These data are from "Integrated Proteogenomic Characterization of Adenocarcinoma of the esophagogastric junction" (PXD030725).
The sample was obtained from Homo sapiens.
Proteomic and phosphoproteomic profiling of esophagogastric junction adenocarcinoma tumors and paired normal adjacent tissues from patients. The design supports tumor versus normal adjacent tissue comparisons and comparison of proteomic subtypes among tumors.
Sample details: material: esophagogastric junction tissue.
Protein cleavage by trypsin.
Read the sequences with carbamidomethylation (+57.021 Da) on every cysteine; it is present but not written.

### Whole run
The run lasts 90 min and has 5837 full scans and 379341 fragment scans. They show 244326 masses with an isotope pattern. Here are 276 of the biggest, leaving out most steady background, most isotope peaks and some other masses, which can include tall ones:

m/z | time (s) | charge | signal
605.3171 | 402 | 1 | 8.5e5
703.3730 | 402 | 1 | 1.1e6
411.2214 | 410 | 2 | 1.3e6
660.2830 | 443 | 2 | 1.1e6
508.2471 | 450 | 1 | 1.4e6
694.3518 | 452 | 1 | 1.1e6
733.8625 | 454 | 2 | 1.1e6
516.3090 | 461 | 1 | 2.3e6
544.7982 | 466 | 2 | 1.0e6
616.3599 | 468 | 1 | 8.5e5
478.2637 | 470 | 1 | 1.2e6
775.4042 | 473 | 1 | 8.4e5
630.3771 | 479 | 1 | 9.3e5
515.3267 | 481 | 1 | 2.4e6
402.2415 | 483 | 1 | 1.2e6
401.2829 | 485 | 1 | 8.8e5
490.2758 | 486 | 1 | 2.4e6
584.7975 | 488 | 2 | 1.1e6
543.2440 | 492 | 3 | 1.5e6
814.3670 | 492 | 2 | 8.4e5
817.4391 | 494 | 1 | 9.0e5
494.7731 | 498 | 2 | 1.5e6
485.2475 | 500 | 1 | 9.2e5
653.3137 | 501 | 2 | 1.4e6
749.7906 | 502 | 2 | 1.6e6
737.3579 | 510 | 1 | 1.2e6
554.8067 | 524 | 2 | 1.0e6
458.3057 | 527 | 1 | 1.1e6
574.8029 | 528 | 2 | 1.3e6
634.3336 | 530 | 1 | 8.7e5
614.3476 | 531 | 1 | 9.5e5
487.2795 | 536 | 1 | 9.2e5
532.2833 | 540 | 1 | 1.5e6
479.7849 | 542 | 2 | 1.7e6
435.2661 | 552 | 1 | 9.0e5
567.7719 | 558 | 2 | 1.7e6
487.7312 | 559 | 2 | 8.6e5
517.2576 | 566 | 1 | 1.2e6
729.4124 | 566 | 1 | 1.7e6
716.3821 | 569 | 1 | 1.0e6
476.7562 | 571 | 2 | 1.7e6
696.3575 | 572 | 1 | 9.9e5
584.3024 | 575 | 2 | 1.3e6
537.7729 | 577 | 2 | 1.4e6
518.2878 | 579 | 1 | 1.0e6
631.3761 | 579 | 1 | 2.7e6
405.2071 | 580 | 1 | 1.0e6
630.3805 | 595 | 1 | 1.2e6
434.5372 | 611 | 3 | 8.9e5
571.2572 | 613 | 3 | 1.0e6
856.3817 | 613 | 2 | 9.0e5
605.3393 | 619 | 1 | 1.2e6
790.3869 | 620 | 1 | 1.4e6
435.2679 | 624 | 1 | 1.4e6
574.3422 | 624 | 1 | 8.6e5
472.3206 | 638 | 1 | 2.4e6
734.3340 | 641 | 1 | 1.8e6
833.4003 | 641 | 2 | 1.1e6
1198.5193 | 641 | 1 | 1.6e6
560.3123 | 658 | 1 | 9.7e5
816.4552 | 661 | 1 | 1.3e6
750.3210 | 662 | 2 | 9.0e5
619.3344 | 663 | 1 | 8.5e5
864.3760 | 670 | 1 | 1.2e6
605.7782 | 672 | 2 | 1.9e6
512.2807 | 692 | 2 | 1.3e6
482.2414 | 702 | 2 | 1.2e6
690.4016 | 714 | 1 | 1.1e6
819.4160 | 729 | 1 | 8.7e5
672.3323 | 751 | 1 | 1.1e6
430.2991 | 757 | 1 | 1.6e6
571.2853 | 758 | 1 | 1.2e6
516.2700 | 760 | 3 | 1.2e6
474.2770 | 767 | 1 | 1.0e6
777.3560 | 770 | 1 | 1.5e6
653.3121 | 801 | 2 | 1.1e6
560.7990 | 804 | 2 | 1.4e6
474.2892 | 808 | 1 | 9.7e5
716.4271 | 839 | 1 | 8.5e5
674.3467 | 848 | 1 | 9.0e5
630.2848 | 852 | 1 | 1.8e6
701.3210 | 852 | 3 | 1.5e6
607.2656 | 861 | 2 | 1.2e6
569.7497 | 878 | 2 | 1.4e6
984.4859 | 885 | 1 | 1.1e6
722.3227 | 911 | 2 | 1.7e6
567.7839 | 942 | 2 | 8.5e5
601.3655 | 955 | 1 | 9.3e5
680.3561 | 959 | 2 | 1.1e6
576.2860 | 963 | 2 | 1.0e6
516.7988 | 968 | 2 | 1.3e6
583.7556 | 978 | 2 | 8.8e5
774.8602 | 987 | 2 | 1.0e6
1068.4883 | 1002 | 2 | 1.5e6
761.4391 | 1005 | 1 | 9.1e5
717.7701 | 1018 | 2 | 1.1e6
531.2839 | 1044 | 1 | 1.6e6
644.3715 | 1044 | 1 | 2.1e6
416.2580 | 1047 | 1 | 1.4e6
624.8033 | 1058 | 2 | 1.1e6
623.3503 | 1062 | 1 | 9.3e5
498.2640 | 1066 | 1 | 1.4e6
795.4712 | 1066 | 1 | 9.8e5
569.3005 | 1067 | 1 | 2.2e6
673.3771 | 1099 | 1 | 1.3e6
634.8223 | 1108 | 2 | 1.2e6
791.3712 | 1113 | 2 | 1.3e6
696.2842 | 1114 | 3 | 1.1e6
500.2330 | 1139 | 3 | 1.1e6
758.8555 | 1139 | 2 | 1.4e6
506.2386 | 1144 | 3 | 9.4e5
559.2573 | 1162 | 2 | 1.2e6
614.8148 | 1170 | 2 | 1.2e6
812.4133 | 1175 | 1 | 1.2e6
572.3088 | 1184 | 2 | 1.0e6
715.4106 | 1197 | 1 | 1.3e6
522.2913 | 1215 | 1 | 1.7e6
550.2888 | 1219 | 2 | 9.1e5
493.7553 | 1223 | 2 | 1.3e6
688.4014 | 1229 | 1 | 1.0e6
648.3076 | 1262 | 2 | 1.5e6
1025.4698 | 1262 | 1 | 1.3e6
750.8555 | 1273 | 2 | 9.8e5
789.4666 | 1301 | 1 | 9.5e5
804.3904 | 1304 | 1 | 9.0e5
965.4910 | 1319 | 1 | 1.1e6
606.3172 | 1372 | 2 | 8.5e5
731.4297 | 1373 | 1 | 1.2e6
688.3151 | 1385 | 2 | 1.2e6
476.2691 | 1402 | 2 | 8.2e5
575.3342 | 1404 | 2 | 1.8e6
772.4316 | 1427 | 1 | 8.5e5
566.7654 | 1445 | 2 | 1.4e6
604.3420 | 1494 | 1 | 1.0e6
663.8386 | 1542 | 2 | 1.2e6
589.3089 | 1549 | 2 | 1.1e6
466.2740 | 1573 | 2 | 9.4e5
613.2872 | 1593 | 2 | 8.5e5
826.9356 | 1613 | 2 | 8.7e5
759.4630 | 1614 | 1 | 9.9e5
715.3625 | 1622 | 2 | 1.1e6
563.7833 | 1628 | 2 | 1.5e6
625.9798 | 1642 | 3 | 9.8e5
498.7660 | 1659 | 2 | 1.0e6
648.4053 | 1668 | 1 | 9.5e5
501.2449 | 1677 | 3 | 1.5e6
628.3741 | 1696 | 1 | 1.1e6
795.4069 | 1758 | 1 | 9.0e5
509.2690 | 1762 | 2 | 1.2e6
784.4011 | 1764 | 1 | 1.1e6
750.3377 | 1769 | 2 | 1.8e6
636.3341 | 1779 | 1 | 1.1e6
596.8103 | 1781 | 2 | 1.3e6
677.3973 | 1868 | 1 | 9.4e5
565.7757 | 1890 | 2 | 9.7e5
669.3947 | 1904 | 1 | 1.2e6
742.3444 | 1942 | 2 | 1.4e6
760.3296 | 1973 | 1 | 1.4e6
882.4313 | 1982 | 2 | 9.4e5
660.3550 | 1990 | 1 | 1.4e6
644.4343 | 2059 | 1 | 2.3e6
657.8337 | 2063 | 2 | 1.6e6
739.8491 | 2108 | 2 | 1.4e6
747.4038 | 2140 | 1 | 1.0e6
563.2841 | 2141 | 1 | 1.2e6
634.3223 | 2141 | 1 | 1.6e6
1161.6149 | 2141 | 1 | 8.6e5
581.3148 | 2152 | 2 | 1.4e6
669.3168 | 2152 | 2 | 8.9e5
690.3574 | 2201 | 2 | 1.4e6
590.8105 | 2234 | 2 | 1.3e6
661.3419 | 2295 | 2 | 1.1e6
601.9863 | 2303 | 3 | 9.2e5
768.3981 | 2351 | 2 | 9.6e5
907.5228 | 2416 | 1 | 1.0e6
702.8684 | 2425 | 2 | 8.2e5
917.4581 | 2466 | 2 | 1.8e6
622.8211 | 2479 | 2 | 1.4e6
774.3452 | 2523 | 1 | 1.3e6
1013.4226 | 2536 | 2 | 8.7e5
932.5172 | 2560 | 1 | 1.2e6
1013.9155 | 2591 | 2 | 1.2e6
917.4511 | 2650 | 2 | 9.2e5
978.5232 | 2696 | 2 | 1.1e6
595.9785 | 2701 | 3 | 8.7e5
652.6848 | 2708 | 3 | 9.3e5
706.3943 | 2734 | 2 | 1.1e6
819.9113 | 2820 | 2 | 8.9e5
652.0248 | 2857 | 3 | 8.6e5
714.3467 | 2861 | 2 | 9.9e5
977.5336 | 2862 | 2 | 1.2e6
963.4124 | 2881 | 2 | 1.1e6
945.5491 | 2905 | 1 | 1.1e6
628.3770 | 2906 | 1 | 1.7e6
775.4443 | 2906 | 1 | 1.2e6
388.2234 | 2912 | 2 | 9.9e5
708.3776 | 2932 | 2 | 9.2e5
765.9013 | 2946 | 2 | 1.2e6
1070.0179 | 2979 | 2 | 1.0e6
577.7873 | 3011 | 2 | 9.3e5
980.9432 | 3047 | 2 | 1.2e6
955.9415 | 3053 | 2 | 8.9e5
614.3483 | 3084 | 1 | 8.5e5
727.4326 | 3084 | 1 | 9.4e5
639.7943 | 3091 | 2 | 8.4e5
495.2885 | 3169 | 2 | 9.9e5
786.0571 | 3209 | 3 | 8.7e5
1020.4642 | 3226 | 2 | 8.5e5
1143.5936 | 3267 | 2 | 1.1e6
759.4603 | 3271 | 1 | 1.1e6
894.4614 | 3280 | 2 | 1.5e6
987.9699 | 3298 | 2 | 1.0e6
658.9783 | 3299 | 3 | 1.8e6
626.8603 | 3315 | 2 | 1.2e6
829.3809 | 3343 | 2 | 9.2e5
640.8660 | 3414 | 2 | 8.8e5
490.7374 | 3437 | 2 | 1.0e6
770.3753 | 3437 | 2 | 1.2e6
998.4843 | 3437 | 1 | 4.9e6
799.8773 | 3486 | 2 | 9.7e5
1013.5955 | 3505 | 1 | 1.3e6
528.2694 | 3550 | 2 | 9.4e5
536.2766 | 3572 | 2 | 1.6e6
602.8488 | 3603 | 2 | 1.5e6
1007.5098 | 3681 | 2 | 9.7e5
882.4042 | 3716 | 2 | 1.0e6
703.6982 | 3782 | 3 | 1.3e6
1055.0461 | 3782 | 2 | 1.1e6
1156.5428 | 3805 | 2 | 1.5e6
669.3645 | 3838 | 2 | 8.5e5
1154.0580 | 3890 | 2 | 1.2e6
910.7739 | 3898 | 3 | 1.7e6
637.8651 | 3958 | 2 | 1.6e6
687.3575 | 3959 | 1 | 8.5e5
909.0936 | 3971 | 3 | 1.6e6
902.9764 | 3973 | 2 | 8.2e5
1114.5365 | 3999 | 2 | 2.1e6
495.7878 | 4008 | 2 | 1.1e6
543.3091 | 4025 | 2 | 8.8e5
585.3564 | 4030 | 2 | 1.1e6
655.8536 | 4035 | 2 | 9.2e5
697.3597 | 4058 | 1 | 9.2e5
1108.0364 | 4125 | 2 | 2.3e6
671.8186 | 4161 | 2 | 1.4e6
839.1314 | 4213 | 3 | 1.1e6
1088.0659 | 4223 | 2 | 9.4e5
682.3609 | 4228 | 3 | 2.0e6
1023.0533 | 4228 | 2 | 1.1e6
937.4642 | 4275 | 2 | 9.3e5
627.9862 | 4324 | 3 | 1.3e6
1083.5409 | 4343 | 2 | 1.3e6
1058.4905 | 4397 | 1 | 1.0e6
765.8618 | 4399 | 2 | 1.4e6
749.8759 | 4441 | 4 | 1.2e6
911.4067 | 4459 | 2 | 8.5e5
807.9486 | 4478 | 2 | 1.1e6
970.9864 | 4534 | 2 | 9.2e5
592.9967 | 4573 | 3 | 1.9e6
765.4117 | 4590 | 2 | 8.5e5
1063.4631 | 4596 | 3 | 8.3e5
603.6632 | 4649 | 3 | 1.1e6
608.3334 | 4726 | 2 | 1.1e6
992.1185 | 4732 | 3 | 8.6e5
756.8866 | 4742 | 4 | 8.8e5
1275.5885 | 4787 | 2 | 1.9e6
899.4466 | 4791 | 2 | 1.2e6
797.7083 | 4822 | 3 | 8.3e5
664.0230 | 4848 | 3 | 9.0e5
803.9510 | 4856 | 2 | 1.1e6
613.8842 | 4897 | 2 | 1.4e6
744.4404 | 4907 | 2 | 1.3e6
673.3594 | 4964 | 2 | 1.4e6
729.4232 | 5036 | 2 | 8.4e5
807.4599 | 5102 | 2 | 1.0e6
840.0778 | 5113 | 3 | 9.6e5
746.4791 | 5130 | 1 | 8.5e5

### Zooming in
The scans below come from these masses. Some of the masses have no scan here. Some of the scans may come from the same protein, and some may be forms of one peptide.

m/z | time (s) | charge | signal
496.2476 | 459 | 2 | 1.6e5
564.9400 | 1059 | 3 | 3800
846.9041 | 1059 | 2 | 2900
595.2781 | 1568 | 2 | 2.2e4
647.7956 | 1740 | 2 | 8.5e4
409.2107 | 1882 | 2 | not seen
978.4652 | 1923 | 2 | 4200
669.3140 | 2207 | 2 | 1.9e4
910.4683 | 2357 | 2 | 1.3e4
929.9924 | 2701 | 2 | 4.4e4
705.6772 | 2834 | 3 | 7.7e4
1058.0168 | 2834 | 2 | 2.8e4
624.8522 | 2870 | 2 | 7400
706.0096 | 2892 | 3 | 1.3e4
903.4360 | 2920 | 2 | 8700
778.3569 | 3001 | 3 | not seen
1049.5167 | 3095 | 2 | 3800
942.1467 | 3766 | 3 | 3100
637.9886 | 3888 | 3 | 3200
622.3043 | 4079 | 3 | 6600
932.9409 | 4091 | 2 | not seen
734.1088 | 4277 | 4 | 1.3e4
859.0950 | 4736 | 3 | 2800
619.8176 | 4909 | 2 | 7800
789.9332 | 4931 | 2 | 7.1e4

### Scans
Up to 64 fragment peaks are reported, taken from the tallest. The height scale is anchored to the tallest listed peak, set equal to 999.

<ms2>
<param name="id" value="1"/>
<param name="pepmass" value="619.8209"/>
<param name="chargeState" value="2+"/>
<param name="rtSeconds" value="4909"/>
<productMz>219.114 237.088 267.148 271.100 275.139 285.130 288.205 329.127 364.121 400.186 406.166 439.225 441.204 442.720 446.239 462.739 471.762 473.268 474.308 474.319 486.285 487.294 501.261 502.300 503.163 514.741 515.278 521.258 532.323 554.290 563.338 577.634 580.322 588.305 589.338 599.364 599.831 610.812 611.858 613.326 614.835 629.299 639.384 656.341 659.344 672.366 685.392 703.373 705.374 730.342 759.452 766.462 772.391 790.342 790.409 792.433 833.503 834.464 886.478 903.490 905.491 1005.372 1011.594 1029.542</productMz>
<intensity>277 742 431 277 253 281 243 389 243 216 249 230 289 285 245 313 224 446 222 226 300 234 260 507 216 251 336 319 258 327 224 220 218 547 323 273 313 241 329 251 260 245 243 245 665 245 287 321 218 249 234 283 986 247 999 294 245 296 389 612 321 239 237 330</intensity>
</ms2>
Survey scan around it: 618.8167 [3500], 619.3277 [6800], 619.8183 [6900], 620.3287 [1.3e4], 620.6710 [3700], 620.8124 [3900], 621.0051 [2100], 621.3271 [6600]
Best candidate: FALGLSGGSLVSM 0.99
Source protein: 6-phosphogluconolactonase (PGLS, O95336)
Explained peaks:
790.409 → b9+
772.391 → b9-H2O+
237.088 → y2+
903.490 → b10+
502.300 → b5+
589.338 → b6+
703.373 → b8+
219.114 → b2+
610.812 → precursor-H2O++
474.308 → a5+

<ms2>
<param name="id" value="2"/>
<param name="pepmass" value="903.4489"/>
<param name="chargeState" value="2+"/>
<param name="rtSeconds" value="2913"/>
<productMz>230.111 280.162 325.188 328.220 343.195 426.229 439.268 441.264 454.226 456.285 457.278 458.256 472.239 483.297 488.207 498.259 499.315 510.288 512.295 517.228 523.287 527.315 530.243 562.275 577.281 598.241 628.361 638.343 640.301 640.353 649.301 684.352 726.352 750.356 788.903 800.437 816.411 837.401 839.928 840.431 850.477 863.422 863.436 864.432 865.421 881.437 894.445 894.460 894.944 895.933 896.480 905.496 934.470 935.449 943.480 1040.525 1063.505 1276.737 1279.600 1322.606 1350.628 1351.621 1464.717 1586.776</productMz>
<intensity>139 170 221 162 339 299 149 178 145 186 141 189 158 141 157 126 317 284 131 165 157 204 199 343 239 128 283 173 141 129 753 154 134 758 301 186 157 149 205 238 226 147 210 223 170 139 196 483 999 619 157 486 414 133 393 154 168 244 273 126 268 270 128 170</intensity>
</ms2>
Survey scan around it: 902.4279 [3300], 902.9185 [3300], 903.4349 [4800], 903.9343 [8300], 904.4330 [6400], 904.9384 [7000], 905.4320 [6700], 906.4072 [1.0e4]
Best candidate: QTLLAESEALTSYSHR 0.99
Source protein: Voltage-gated chloride channel TMC4 (TMC4, Q7Z404)
Explained peaks:
894.944 → precursor-NH3++
750.356 → y6+
649.301 → y5+
934.470 → y8+
943.480 → b9+
562.275 → y4+
343.195 → b3+
788.903 → y14++
510.288 → b5-NH3+
1279.600 → y11+
1351.621 → y12+ isotope
1350.628 → y12+
864.432 → y7+ isotope
325.188 → b3-H2O+
863.436 → y7+
527.315 → b5+
894.445 → precursor-H2O++
456.285 → b4+
638.343 → b6-H2O+
1063.505 → y9+
816.411 → b15++
640.301 → y11++
230.111 → b2+

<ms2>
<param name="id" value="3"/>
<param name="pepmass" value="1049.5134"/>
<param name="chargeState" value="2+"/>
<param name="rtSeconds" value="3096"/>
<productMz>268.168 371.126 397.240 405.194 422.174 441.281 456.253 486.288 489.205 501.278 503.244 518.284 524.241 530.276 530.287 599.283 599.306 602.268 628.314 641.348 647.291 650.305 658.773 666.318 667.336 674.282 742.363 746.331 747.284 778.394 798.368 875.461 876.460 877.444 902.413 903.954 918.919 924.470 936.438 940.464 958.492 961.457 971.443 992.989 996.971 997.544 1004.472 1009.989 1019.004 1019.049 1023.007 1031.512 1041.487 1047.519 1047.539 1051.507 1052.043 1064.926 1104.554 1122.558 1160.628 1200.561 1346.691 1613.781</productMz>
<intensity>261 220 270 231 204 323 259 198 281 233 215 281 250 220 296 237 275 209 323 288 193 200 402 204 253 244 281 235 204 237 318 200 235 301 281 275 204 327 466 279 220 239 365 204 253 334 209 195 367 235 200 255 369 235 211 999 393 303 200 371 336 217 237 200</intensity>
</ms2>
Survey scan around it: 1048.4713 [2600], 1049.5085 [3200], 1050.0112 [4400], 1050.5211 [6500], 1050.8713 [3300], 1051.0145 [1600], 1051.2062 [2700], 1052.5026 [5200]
Best candidate: ILSTAEYCLATTQQLEEK 0.99
Source protein: Vacuolar protein sorting-associated protein 53 homolog (VPS53, Q5VIR6)
Explained peaks:
1051.507 → b9+
936.438 → y16++
1122.558 → b10+
1160.628 → y10+
798.368 → y13-NH3++
518.284 → y4+
742.363 → y12++
397.240 → b4-H2O+
778.394 → b7+
405.194 → y3+
958.492 → y8-H2O+
1047.539 → y9+
992.989 → y17++
875.461 → y7+
1104.554 → b10-H2O+
486.288 → b5+

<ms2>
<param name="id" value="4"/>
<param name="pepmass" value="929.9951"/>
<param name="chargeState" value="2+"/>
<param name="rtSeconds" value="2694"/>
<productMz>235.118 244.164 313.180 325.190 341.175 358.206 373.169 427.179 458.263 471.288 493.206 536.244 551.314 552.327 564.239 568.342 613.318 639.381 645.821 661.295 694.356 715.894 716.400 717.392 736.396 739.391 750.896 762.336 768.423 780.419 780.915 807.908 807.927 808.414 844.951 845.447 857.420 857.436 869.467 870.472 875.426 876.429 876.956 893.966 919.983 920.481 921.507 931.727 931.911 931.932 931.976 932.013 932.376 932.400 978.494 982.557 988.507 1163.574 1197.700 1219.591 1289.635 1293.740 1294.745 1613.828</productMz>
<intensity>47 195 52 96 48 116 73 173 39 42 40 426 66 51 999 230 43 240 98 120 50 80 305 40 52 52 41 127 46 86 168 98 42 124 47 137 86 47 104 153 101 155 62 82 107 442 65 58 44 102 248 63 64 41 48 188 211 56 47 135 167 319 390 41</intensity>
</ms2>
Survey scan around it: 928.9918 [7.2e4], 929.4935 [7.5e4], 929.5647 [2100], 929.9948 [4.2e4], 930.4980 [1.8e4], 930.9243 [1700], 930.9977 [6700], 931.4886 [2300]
Best candidate: APEEHPVLLTEATLNPK 0.60; alternatively another sequence or form 0.40
Source protein: POTE ankyrin domain family member F (POTEF, A5A3E0), if the peptide is right
Explained peaks:
564.239 → b5+
536.244 → a5+
244.164 → y2+
427.179 → b4+
808.414 → b15++
661.295 → b6+
358.206 → y3+
341.175 → y3-NH3+
471.288 → y4+

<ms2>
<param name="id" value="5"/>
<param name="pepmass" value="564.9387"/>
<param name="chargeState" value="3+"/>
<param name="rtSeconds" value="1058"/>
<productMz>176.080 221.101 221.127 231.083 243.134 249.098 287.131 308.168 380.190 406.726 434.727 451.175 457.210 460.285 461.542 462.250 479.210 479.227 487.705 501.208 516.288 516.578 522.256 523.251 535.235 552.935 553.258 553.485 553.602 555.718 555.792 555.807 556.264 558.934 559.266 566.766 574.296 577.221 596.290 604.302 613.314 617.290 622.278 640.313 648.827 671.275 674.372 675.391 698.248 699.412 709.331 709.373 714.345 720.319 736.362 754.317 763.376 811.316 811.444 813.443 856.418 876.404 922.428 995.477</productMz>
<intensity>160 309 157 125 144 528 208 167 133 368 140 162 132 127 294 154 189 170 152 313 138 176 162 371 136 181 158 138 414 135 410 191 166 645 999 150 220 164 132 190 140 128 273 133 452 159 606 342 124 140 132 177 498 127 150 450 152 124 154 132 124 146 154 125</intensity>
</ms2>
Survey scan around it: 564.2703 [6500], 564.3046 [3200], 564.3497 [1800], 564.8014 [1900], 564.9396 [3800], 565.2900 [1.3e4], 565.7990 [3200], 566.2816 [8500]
Best candidate: QHMADLEGHLQSAQK 0.99
Source protein: Golgin subfamily A member 3 (GOLGA3, Q08378)
Explained peaks:
559.266 → precursor-NH3+++
558.934 → precursor-H2O+++
674.372 → y6+
249.098 → b2-NH3+
714.345 → y13++
648.827 → y12++
555.792 → y10++
501.208 → b9-H2O++
622.278 → b11-NH3++
287.131 → internal-QSA
604.302 → y11-H2O++
308.168 → internal-GHL
451.175 → b4-NH3+
522.256 → y14+++
811.444 → y7+
566.766 → b10++
434.727 → y8++
613.314 → y11++
640.313 → y12-NH3++

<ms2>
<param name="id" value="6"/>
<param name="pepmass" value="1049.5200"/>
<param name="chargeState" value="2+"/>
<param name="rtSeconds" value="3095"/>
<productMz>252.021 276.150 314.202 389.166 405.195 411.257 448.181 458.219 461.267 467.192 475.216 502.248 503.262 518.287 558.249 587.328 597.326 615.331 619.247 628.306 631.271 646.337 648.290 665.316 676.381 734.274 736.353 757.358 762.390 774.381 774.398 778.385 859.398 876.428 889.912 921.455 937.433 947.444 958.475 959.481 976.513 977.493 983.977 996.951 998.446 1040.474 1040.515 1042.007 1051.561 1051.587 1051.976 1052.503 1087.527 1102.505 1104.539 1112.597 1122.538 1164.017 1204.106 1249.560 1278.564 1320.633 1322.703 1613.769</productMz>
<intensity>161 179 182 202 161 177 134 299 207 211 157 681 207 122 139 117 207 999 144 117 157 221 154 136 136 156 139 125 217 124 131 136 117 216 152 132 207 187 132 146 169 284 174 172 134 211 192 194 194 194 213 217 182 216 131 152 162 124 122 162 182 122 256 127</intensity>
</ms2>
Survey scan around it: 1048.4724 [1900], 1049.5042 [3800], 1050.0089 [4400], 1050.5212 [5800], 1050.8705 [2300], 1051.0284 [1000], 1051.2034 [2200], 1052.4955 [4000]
The same precursor as scan 3 and at about the same time. Shared peaks include scan 3's b7+, b10+, y3+ and y4+.
Best candidate: ILSTAEYCLATTQQLEEK 0.80; alternatively another sequence or form 0.20
Source protein: Vacuolar protein sorting-associated protein 53 homolog (VPS53, Q5VIR6), if the peptide is right
Explained peaks:
615.331 → b6+
646.337 → y5+
597.326 → b6-H2O+
389.166 → internal-STAE
1040.515 → precursor-H2O++
314.202 → b3+
276.150 → y2+
983.977 → y17-H2O++
976.513 → y8+
1122.538 → b10+
405.195 → y3+
959.481 → y8-NH3+
778.385 → b7+
958.475 → y8-H2O+
774.398 → y6+
1104.539 → b10-H2O+
757.358 → y6-NH3+
518.287 → y4+
1320.633 → y11+

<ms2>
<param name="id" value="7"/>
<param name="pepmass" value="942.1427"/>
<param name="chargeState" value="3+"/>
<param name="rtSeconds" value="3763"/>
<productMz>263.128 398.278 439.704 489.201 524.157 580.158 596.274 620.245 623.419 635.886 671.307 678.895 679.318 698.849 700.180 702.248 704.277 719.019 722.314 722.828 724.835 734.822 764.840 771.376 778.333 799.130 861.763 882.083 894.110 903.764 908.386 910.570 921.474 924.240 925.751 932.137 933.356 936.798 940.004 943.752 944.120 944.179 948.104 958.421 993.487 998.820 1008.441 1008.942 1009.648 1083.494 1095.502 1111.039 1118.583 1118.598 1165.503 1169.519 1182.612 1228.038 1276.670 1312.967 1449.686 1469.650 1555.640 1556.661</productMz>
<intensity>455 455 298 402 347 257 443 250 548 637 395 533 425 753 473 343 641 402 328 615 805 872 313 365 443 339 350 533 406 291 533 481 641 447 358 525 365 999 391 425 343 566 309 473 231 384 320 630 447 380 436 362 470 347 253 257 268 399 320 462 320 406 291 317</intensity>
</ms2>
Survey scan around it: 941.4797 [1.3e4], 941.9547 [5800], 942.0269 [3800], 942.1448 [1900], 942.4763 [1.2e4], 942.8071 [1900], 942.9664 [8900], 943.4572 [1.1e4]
Best candidate: M[Oxidation]QWQNVEHVGDQSPYVTSVILHIK 0.90
Source protein: Vacuolar protein sorting-associated protein 53 homolog (VPS53, Q5VIR6)
Explained peaks:
734.822 → b12++
704.277 → b5+
1008.942 → b17++ isotope
623.419 → y5+
678.895 → y12++
908.386 → b15++
910.570 → y8+
1009.648 → y9+
778.333 → b13++
1008.441 → b17++
1555.640 → b13+

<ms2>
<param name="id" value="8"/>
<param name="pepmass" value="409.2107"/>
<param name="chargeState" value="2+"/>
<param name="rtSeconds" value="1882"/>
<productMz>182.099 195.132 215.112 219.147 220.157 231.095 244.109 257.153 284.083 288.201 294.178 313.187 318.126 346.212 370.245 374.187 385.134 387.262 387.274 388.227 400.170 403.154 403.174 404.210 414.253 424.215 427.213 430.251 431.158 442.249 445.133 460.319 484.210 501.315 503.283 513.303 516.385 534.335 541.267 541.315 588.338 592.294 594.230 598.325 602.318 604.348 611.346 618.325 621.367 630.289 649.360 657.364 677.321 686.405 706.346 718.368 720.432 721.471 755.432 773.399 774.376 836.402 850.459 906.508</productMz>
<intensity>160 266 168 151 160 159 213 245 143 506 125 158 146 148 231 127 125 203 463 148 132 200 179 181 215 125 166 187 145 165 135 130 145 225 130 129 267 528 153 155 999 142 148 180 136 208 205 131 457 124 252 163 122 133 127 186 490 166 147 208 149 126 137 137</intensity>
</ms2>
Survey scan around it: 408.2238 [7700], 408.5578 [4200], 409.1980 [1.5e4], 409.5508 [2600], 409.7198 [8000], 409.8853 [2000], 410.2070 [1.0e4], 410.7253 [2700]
Best candidate: [Gln->pyro-Glu]-QGDFLVR 0.90
Source protein: Tyrosine-protein kinase Fer (FER, P16591)
Explained peaks:
534.335 → y4+
387.274 → y3+
649.360 → y5+
370.245 → y3-NH3+
431.158 → b4+
284.083 → b3+

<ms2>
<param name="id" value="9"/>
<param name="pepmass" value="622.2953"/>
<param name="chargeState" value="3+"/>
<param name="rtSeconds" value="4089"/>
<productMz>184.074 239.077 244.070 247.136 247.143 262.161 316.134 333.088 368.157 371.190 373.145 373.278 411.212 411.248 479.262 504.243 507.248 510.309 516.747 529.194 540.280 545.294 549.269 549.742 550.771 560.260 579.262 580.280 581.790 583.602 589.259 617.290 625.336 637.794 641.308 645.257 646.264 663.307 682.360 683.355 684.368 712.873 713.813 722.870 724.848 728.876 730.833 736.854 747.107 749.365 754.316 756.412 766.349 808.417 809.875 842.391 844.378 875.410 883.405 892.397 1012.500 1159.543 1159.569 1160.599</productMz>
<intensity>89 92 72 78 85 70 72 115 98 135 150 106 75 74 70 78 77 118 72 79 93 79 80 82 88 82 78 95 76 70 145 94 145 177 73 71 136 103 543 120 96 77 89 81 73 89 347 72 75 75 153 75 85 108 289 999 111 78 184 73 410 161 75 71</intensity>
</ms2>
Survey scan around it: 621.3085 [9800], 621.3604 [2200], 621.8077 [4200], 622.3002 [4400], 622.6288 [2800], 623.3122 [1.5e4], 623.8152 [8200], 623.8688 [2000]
Best candidate: VFSAWDFGLCGDVHVR 0.99
Source protein: Voltage-gated chloride channel TMC4 (TMC4, Q7Z404)
Explained peaks:
842.391 → y7+
682.360 → y6+
1012.500 → y9+
730.833 → y12++
809.875 → y14++
883.405 → y15++
637.794 → y11++
625.336 → y5+
510.309 → y4+
333.088 → internal-CGD
580.280 → y10++
766.349 → y13++
247.143 → b2+
1159.569 → y10+
411.248 → y3+
892.397 → b8-H2O+

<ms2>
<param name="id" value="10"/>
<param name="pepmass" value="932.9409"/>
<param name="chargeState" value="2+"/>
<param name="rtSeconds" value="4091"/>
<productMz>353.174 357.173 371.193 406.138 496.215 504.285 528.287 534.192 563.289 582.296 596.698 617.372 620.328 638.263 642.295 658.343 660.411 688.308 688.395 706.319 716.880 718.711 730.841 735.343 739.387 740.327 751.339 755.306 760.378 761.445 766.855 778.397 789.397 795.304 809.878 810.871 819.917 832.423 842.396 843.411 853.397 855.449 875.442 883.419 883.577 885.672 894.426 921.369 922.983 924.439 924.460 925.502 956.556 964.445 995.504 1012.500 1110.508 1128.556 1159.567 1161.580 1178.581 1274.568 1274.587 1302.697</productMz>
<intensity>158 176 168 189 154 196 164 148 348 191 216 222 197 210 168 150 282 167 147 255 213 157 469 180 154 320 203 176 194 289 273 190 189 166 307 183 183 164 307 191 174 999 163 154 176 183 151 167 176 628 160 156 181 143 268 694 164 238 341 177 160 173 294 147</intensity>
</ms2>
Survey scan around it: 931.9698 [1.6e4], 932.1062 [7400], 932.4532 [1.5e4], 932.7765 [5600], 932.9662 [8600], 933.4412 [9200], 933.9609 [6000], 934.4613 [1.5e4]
The same neutral mass as scan 9, in a different charge state and at about the same time. The peaks in common include that scan's y7+, y9+, y10+, y12++, y14++ and y15++.
Best candidate: VFSAWDFGLCGDVHVR 0.90
Source protein: Voltage-gated chloride channel TMC4 (TMC4, Q7Z404)
Explained peaks:
1012.500 → y9+
924.439 → precursor-NH3++
730.841 → y12++
1159.567 → y10+
809.878 → y14++
842.396 → y7+
1274.587 → y11+
706.319 → b6+
853.397 → b7+
688.308 → b6-H2O+
883.419 → y15++

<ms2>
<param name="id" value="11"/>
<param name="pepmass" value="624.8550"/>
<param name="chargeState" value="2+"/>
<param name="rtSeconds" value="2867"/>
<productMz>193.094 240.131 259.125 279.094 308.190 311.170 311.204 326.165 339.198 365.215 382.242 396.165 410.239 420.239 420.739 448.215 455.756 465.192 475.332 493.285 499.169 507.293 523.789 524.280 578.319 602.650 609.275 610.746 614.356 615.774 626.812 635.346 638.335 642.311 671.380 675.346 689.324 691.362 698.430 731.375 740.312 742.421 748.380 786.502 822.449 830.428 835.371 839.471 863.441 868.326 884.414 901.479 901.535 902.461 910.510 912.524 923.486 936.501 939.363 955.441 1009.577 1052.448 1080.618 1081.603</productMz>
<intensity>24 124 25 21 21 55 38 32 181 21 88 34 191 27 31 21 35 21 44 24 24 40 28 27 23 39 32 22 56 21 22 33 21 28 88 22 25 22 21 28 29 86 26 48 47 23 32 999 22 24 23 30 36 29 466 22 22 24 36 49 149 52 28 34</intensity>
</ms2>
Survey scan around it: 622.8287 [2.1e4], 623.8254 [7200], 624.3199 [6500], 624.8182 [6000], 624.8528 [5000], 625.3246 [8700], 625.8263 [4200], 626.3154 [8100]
Best candidate: PAAVAPAGPASLAR 0.99
Source protein: 6-phosphogluconolactonase (PGLS, O95336)
Explained peaks:
839.471 → y9+
910.510 → y10+
410.239 → b5+
339.198 → b4+
1009.577 → y11+
240.131 → b3+
671.380 → y7+
382.242 → a5+
742.421 → y8+
614.356 → y6+
822.449 → y9-NH3+
507.293 → b6+
311.204 → a4+
455.756 → y10++
635.346 → b8+
1080.618 → y12+
420.239 → y9++
578.319 → b7+

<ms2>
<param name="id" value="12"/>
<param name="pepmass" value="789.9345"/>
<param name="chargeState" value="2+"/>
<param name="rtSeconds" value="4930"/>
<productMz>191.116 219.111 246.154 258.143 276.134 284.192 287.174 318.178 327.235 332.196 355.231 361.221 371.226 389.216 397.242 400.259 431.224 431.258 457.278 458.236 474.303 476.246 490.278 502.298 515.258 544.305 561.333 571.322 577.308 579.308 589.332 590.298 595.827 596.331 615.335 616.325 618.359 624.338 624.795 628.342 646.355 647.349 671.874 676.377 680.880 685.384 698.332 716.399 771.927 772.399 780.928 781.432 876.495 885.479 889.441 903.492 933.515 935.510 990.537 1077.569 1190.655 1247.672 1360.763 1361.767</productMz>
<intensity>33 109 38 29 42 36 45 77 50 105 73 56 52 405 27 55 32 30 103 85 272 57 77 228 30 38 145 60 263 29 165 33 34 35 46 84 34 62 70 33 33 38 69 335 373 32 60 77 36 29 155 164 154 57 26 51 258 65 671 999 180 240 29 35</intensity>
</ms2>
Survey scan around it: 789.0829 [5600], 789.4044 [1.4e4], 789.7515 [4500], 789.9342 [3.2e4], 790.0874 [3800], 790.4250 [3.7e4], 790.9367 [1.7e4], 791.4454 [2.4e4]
Relative to scan 1, the neutral mass is about 340.23 Da heavier. Recurring here: scan 1's b2+, b5+, b6+ and b10+. Shifted by that mass: that scan's y2+ to 577.308 (y5+ here).
Best candidate: FALGLSGGSLVSMLAR 0.99
Source protein: 6-phosphogluconolactonase (PGLS, O95336)
Explained peaks:
1077.569 → y11+
990.537 → y10+
389.216 → b4+
680.880 → y14++
676.377 → y6+
474.303 → a5+
577.308 → y5+
933.515 → y9+
1247.672 → y13+
502.298 → b5+
1190.655 → y12+
589.332 → b6+
781.432 → precursor-NH3++
780.928 → precursor-H2O++
876.495 → y8+
561.333 → a6+
219.111 → b2+
332.196 → b3+
716.399 → y15++
490.278 → y4+
355.231 → internal-ALGL
671.874 → y14-H2O++
624.338 → y13++
571.322 → b6-H2O+
885.479 → b10-H2O+
361.221 → a4+
371.226 → internal-LGLS
903.492 → b10+
615.335 → y13-H2O++
246.154 → y2+
596.331 → y12++ isotope
1361.767 → y14+ isotope
618.359 → a7+
595.827 → y12++
628.342 → b7-H2O+
191.116 → a2+
646.355 → b7+
772.399 → b9-H2O+
258.143 → internal-GLS
1360.763 → y14+

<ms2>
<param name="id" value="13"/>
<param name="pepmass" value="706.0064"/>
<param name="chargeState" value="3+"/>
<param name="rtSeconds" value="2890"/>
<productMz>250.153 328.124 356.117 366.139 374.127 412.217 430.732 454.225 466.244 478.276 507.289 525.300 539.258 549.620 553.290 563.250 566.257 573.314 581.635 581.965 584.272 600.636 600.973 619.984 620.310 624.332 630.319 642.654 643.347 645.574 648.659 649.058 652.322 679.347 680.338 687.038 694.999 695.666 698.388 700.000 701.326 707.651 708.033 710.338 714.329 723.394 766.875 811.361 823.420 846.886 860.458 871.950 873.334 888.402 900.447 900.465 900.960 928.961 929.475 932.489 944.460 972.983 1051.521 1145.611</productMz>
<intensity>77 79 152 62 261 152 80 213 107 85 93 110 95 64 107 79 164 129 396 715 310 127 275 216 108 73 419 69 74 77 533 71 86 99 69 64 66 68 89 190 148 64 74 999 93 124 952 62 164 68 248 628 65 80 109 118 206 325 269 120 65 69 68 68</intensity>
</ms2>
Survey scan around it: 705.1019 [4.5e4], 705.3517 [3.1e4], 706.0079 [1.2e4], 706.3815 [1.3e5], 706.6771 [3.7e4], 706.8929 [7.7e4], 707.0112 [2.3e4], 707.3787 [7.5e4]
Best candidate: GDSGGPLLCN[Deamidated]NVAHGIVSYGK 0.45; alternatively GDSGGPLLCNN[Deamidated]VAHGIVSYGK 0.45
Positional isomers that this scan does not fully resolve.
Source protein: Cathepsin G (CTSG, P08311)
Explained peaks (top candidate):
710.338 → y13++
766.875 → y14++
871.950 → y16++
648.659 → y19+++
630.319 → y12++
928.961 → y18++
584.272 → b7+
374.127 → b5+
860.458 → y8+
454.225 → y4+
900.960 → y17++ isotope
700.000 → precursor-H2O+++
566.257 → b7-H2O+
823.420 → y15++
356.117 → b5-H2O+
701.326 → y13-H2O++
723.394 → y7+
900.465 → y17++
466.244 → y9++
553.290 → y5+
679.347 → b8-H2O+
430.732 → y8++

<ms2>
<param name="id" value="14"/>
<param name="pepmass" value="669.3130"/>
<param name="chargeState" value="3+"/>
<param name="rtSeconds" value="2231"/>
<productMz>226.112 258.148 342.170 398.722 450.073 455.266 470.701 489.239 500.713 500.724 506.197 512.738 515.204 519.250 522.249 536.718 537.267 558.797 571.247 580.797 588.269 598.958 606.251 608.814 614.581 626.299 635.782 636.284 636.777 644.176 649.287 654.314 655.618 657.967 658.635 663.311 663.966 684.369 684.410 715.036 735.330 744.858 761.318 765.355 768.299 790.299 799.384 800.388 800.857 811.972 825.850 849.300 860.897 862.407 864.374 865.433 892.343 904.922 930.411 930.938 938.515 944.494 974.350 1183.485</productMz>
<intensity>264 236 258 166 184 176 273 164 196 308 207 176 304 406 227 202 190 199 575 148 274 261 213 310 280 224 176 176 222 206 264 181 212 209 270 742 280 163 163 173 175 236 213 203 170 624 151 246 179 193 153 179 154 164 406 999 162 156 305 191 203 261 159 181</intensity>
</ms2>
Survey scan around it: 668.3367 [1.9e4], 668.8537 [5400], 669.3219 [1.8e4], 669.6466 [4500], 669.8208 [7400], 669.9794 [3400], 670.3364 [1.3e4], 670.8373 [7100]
Best candidate: ERDEMETHLQSLQFDK 0.90
Source protein: Golgin subfamily A member 3 (GOLGA3, Q08378)
Explained peaks:
865.433 → y7+
663.311 → precursor-H2O+++
790.299 → b6+
571.247 → b9++
519.250 → y4-H2O+
864.374 → b14-NH3++
608.814 → y10++
930.411 → b15++
626.299 → y15+++
506.197 → b8-NH3++
537.267 → y4+
735.330 → b12++
860.897 → y14++

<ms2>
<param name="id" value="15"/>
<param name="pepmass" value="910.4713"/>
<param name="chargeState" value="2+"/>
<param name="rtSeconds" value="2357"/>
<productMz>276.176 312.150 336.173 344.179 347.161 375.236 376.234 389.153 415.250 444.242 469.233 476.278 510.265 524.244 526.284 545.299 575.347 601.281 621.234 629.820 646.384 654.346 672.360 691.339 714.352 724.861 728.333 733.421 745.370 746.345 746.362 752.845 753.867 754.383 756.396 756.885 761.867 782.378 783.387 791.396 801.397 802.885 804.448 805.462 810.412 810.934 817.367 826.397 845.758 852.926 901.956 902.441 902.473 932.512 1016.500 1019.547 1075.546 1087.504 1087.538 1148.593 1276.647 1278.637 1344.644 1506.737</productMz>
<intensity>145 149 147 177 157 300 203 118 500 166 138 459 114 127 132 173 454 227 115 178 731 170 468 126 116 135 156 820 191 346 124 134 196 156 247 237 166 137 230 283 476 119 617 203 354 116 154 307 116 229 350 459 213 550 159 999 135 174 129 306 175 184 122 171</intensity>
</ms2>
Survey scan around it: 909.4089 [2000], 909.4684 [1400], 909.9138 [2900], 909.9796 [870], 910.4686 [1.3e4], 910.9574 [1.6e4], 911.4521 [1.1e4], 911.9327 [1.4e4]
Best candidate: SILTEQESQASAVTVTR 0.99
Source protein: Mitochondrial Rho GTPase 1 (RHOT1, Q8IXI2)
Explained peaks:
1019.547 → y10+
733.421 → y7+
646.384 → y6+
804.448 → y8+
932.512 → y9+
415.250 → b4+
801.397 → b7+
672.360 → b6+
476.278 → y4+
575.347 → y5+
810.412 → y15++
901.956 → precursor-NH3++
1148.593 → y11+
375.236 → y3+
783.387 → b7-H2O+
753.867 → y14++
745.370 → y14-NH3++
629.820 → y12-H2O++
344.179 → internal-LTE
1276.647 → y12+
1506.737 → y14+
654.346 → b6-H2O+
1016.500 → b9+
526.284 → b5-H2O+
1087.538 → b10+
1344.644 → b13+

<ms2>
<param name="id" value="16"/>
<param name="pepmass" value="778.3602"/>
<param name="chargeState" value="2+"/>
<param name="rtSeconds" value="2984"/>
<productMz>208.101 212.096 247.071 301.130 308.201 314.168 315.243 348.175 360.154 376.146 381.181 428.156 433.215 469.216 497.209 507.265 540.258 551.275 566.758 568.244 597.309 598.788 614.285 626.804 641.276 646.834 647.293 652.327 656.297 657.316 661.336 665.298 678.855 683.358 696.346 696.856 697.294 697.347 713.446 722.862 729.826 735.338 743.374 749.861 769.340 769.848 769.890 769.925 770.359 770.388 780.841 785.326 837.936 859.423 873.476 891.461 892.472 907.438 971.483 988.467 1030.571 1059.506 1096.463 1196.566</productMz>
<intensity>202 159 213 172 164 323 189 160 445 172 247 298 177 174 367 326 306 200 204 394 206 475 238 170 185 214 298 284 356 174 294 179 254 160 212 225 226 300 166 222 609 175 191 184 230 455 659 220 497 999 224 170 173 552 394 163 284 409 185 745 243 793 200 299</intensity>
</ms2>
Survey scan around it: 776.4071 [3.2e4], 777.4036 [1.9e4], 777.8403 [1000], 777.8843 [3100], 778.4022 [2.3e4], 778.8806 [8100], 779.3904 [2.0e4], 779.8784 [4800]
Best candidate: PFDHAESTYGLYR 0.99
Source protein: 6-phosphogluconolactonase (PGLS, O95336)
Explained peaks:
1059.506 → y9+
988.467 → y8+
729.826 → y12++
859.423 → y7+
598.788 → y10++
769.848 → precursor-NH3++
360.154 → b3+
568.244 → b5+
497.209 → b4+
656.297 → y11++
1196.566 → y10+
647.293 → y11-H2O++
769.340 → precursor-H2O++
697.294 → b6+
469.216 → a4+

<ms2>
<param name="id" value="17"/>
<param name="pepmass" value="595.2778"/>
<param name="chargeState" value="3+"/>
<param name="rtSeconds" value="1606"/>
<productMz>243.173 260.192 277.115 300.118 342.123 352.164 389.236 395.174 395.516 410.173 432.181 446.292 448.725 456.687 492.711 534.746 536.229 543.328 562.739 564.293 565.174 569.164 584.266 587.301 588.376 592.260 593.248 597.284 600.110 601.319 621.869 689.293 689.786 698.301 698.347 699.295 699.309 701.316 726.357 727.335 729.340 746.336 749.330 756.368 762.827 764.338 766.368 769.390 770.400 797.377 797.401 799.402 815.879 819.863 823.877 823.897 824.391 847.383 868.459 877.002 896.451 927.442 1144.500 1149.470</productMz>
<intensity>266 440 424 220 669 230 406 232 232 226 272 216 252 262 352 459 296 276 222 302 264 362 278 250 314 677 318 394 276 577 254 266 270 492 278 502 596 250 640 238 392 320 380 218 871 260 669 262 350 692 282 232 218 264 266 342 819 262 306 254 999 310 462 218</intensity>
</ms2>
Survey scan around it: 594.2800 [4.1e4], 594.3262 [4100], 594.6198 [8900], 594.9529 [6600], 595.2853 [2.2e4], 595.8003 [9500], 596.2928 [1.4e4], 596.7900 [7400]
Best candidate: HDLDRDCALSPDELK 0.90
Source protein: Mitochondrial Rho GTPase 1 (RHOT1, Q8IXI2)
Explained peaks:
762.827 → b13++
592.260 → b10++
766.368 → y13++
601.319 → y5+
698.301 → b12++
260.192 → y2+
389.236 → y3+
823.897 → y14++
689.786 → b12-NH3++
243.173 → y2-NH3+
689.293 → b12-H2O++
456.687 → b7++
701.316 → y12-NH3++
300.118 → internal-SPD

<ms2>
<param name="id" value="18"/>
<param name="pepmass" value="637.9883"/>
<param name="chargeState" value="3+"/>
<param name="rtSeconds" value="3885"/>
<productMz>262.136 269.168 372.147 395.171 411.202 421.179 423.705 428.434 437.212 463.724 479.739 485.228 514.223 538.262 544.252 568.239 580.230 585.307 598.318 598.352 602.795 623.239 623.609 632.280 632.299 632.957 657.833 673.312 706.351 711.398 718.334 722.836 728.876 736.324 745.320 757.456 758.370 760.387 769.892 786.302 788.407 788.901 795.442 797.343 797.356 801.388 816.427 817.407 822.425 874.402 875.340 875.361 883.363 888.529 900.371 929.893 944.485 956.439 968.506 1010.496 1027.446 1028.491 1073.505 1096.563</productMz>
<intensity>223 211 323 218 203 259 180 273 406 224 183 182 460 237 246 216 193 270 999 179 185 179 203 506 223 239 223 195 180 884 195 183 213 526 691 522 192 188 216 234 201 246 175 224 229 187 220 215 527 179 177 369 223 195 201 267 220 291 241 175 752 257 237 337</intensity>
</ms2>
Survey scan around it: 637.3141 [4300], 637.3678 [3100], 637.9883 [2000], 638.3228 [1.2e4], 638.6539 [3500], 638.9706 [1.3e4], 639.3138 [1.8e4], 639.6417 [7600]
Best candidate: CKPISMVGAEQLLLDTH 0.99
Source protein: Vacuolar protein sorting-associated protein 53 homolog (VPS53, Q5VIR6)
Explained peaks:
598.318 → y5+
711.398 → y6+
822.425 → y7-NH3+
437.212 → b8++
1096.563 → y10+
372.147 → y3+
585.307 → internal-PISMVG
968.506 → y8+
1073.505 → b10+
657.833 → b12++
816.427 → b7+
944.485 → b9+
485.228 → y4+

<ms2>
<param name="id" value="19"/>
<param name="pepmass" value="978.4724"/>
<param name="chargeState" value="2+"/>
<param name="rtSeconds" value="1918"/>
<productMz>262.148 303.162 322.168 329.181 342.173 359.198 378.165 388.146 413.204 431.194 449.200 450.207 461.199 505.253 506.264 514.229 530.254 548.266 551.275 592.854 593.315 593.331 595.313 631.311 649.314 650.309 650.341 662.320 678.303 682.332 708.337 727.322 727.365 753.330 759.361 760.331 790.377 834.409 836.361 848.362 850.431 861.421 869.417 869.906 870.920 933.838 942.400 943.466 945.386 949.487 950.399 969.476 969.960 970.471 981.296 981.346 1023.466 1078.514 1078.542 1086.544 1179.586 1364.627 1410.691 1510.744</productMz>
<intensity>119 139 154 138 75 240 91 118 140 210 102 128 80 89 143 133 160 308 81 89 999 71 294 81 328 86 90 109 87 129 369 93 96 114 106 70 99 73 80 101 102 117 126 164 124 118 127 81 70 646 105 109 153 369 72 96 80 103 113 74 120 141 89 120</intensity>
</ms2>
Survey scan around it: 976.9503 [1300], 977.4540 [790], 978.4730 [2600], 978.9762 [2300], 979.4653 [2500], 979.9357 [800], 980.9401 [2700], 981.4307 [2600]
Best candidate: AFTEVTQTELQDPHPSR 0.99
Source protein: Voltage-gated chloride channel TMC4 (TMC4, Q7Z404)
Explained peaks:
593.315 → y5+
949.487 → y8+
708.337 → y6+
649.314 → b6+
548.266 → b5+
359.198 → y3+
431.194 → b4-H2O+
530.254 → b5-H2O+
969.960 → precursor-NH3++
329.181 → internal-VTQ
869.417 → y15++
262.148 → y2+
969.476 → precursor-H2O++
759.361 → b7-H2O+
1078.514 → y9+
449.200 → b4+
790.377 → b14-H2O++
378.165 → internal-FTE
631.311 → b6-H2O+
342.173 → y3-NH3+

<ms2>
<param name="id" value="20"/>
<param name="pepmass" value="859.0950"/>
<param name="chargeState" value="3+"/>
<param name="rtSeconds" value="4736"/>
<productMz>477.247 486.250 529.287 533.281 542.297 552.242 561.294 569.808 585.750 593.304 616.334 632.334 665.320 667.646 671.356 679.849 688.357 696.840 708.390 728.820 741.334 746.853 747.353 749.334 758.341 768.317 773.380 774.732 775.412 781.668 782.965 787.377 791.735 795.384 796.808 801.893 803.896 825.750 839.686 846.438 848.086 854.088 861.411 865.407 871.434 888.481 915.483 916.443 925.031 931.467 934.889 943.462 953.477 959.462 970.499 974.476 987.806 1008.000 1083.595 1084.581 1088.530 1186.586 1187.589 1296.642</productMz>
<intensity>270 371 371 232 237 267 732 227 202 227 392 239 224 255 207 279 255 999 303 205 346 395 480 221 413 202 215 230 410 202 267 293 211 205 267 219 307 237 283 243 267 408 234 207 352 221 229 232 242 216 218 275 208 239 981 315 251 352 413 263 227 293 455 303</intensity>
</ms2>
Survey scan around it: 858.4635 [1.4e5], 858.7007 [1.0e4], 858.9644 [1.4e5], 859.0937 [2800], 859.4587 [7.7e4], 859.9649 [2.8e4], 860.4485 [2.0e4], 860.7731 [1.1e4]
Best candidate: QHLSEYLVLFQENQDVAWLDK 0.99
Source protein: Vacuolar protein sorting-associated protein 53 homolog (VPS53, Q5VIR6)
Explained peaks:
970.499 → b8+
561.294 → y4+
747.353 → y12++ isotope
758.341 → b6+
1083.595 → b9+
746.853 → y12++
871.434 → b7+
1008.000 → b17++
741.334 → b6-NH3+
974.476 → y8+
679.849 → b11++
477.247 → b8-NH3++
846.438 → y7+
632.334 → y5+
542.297 → b9++
533.281 → b9-H2O++
1088.530 → y9+
953.477 → b8-NH3+
671.356 → b11-NH3++

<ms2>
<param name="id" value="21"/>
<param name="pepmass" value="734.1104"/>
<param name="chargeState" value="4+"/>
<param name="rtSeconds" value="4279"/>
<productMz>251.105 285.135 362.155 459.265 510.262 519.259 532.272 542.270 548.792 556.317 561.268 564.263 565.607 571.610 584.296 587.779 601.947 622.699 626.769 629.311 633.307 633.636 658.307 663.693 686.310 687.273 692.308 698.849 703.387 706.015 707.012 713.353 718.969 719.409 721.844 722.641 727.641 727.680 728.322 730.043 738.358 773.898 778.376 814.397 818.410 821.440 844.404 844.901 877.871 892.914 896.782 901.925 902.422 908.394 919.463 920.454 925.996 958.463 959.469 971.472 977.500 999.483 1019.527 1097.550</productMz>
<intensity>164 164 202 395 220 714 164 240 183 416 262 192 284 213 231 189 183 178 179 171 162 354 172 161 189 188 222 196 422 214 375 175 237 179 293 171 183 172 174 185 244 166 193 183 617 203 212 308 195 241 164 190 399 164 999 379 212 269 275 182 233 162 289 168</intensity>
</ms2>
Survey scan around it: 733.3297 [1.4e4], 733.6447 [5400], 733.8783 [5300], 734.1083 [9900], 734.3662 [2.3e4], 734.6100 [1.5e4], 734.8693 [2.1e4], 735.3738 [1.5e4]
Best candidate: TEHSPFHEHVLGALCSLVTDFPQGVR 0.90
Source protein: Hsp70-binding protein 1 (HSPBP1, Q9NZL4)
Explained peaks:
919.463 → y8+
519.259 → b14+++
818.410 → y7+
703.387 → y6+
556.317 → y5+
902.422 → y8-NH3+
459.265 → y4+
920.454 → b25+++
721.844 → b13++
958.463 → b17++
892.914 → b16-H2O++
706.015 → b19+++
778.376 → b14++
901.925 → b16++

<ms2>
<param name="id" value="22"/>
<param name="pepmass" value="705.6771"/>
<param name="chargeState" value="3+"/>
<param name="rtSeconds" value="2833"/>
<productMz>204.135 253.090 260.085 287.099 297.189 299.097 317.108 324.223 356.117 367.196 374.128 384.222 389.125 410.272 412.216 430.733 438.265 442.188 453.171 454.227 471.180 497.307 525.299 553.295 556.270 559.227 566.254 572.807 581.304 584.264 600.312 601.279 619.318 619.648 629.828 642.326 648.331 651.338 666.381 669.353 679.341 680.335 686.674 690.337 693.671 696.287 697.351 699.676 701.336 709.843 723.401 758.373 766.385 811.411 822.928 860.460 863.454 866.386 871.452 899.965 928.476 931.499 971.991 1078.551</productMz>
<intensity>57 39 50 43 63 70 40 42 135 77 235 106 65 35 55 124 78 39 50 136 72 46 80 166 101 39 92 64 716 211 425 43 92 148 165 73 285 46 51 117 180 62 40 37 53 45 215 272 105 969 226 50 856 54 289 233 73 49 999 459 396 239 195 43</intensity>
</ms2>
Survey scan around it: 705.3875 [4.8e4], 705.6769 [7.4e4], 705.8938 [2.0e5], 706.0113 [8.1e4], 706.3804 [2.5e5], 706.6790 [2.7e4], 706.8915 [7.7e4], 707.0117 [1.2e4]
Best candidate: GDSGGPLLCNNVAHGIVSYGK 0.99
Source protein: Cathepsin G (CTSG, P08311)
Explained peaks:
871.452 → y16++
709.843 → y13++
766.385 → y14++
899.965 → y17++
928.476 → y18++
822.928 → y15++
648.331 → y19+++
699.676 → precursor-H2O+++
931.499 → y9+
374.128 → b5+
860.460 → y8+
723.401 → y7+
697.351 → b8+
584.264 → b7+
971.991 → y19++
679.341 → b8-H2O+
553.295 → y5+
629.828 → y12++
619.648 → y18+++ isotope
454.227 → y4+
356.117 → b5-H2O+
430.733 → y8++
669.353 → a8+
701.336 → y13-NH3++
556.270 → a7+
566.254 → b7-H2O+
619.318 → y18+++
367.196 → y3+
471.180 → b6+
299.097 → b4-H2O+
389.125 → internal-CNN
572.807 → y11++
204.135 → y2+
666.381 → y6+
453.171 → b6-H2O+
260.085 → b3+
686.674 → y20+++
317.108 → b4+

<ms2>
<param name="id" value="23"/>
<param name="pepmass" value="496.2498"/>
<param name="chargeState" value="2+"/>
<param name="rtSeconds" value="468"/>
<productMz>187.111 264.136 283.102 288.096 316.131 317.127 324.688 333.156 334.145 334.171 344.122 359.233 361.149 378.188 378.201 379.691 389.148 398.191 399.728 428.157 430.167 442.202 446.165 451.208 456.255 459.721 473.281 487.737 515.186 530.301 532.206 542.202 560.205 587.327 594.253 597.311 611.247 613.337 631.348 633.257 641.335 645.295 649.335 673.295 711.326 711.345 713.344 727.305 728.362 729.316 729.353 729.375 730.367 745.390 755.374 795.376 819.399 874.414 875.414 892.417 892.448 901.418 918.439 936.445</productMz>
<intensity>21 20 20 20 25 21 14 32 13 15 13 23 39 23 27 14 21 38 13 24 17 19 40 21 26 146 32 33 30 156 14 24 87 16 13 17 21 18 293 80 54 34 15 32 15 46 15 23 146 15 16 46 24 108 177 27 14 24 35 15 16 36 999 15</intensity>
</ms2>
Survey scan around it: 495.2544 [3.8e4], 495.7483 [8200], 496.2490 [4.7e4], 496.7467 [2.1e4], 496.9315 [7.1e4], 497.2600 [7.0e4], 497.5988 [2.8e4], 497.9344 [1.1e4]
Best candidate: VM[Oxidation]NNSAALR 0.98
Source protein: Zona pellucida sperm-binding protein 2 (ZP2, Q05996)
Explained peaks:
631.348 → y6+
728.362 → y7-NH3+
745.390 → y7+
633.257 → b6+
361.149 → b3+
487.737 → precursor-NH3++
333.156 → a3+
874.414 → y8-H2O+
359.233 → y3+
613.337 → y6-H2O+
892.417 → y8+
344.122 → b3-NH3+

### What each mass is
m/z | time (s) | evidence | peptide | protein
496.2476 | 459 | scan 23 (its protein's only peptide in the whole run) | VM[Oxidation]NNSAALR | ZP2 (rests on one peptide)
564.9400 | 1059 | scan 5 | QHMADLEGHLQSAQK | GOLGA3
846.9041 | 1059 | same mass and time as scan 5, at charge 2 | QHMADLEGHLQSAQK | GOLGA3
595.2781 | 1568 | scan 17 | HDLDRDCALSPDELK | RHOT1
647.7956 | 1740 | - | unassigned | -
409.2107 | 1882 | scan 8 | [Gln->pyro-Glu]-QGDFLVR | FER
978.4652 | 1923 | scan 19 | AFTEVTQTELQDPHPSR | TMC4
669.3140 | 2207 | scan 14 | ERDEMETHLQSLQFDK | GOLGA3
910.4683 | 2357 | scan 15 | SILTEQESQASAVTVTR | RHOT1
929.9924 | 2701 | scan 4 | APEEHPVLLTEATLNPK (uncertain) | POTEF, if the peptide is right
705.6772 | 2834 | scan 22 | GDSGGPLLCNNVAHGIVSYGK | CTSG
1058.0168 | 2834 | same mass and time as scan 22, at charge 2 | GDSGGPLLCNNVAHGIVSYGK | CTSG
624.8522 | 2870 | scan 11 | PAAVAPAGPASLAR | PGLS
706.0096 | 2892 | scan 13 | GDSGGPLLCN[Deamidated]NVAHGIVSYGK (site uncertain) | CTSG
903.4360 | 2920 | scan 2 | QTLLAESEALTSYSHR | TMC4
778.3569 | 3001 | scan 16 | PFDHAESTYGLYR | PGLS
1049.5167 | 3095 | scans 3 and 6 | ILSTAEYCLATTQQLEEK | VPS53
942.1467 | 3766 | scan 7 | M[Oxidation]QWQNVEHVGDQSPYVTSVILHIK | VPS53
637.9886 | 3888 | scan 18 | CKPISMVGAEQLLLDTH | VPS53
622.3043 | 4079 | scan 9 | VFSAWDFGLCGDVHVR | TMC4
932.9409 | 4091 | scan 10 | VFSAWDFGLCGDVHVR | TMC4
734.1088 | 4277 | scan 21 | TEHSPFHEHVLGALCSLVTDFPQGVR | HSPBP1
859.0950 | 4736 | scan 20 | QHLSEYLVLFQENQDVAWLDK | VPS53
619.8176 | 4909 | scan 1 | FALGLSGGSLVSM | PGLS
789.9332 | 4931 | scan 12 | FALGLSGGSLVSMLAR | PGLS

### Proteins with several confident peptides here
- Scans 1, 11, 12 and 16: 4 peptides of 6-phosphogluconolactonase (PGLS, O95336). These scans cover residues 41-56, 59-72 and 84-96 of its 258 residues.
- Scans 2, 9, 10 and 19: 3 peptides of Voltage-gated chloride channel TMC4 (TMC4, Q7Z404). These scans cover residues 75-91 and 279-310 of its 712 residues.
- Scans 3, 7, 18 and 20: 4 peptides of Vacuolar protein sorting-associated protein 53 homolog (VPS53, Q5VIR6). These scans cover residues 263-283, 555-572, 623-646 and 685-701 of its 832 residues. Scan 6 may belong here too.
- Scans 5 and 14: 2 peptides of Golgin subfamily A member 3 (GOLGA3, Q08378). These scans cover residues 913-943 of its 1498 residues.
- Scans 15 and 17: 2 peptides of Mitochondrial Rho GTPase 1 (RHOT1, Q8IXI2). These scans cover residues 316-330 and 387-403 of its 618 residues.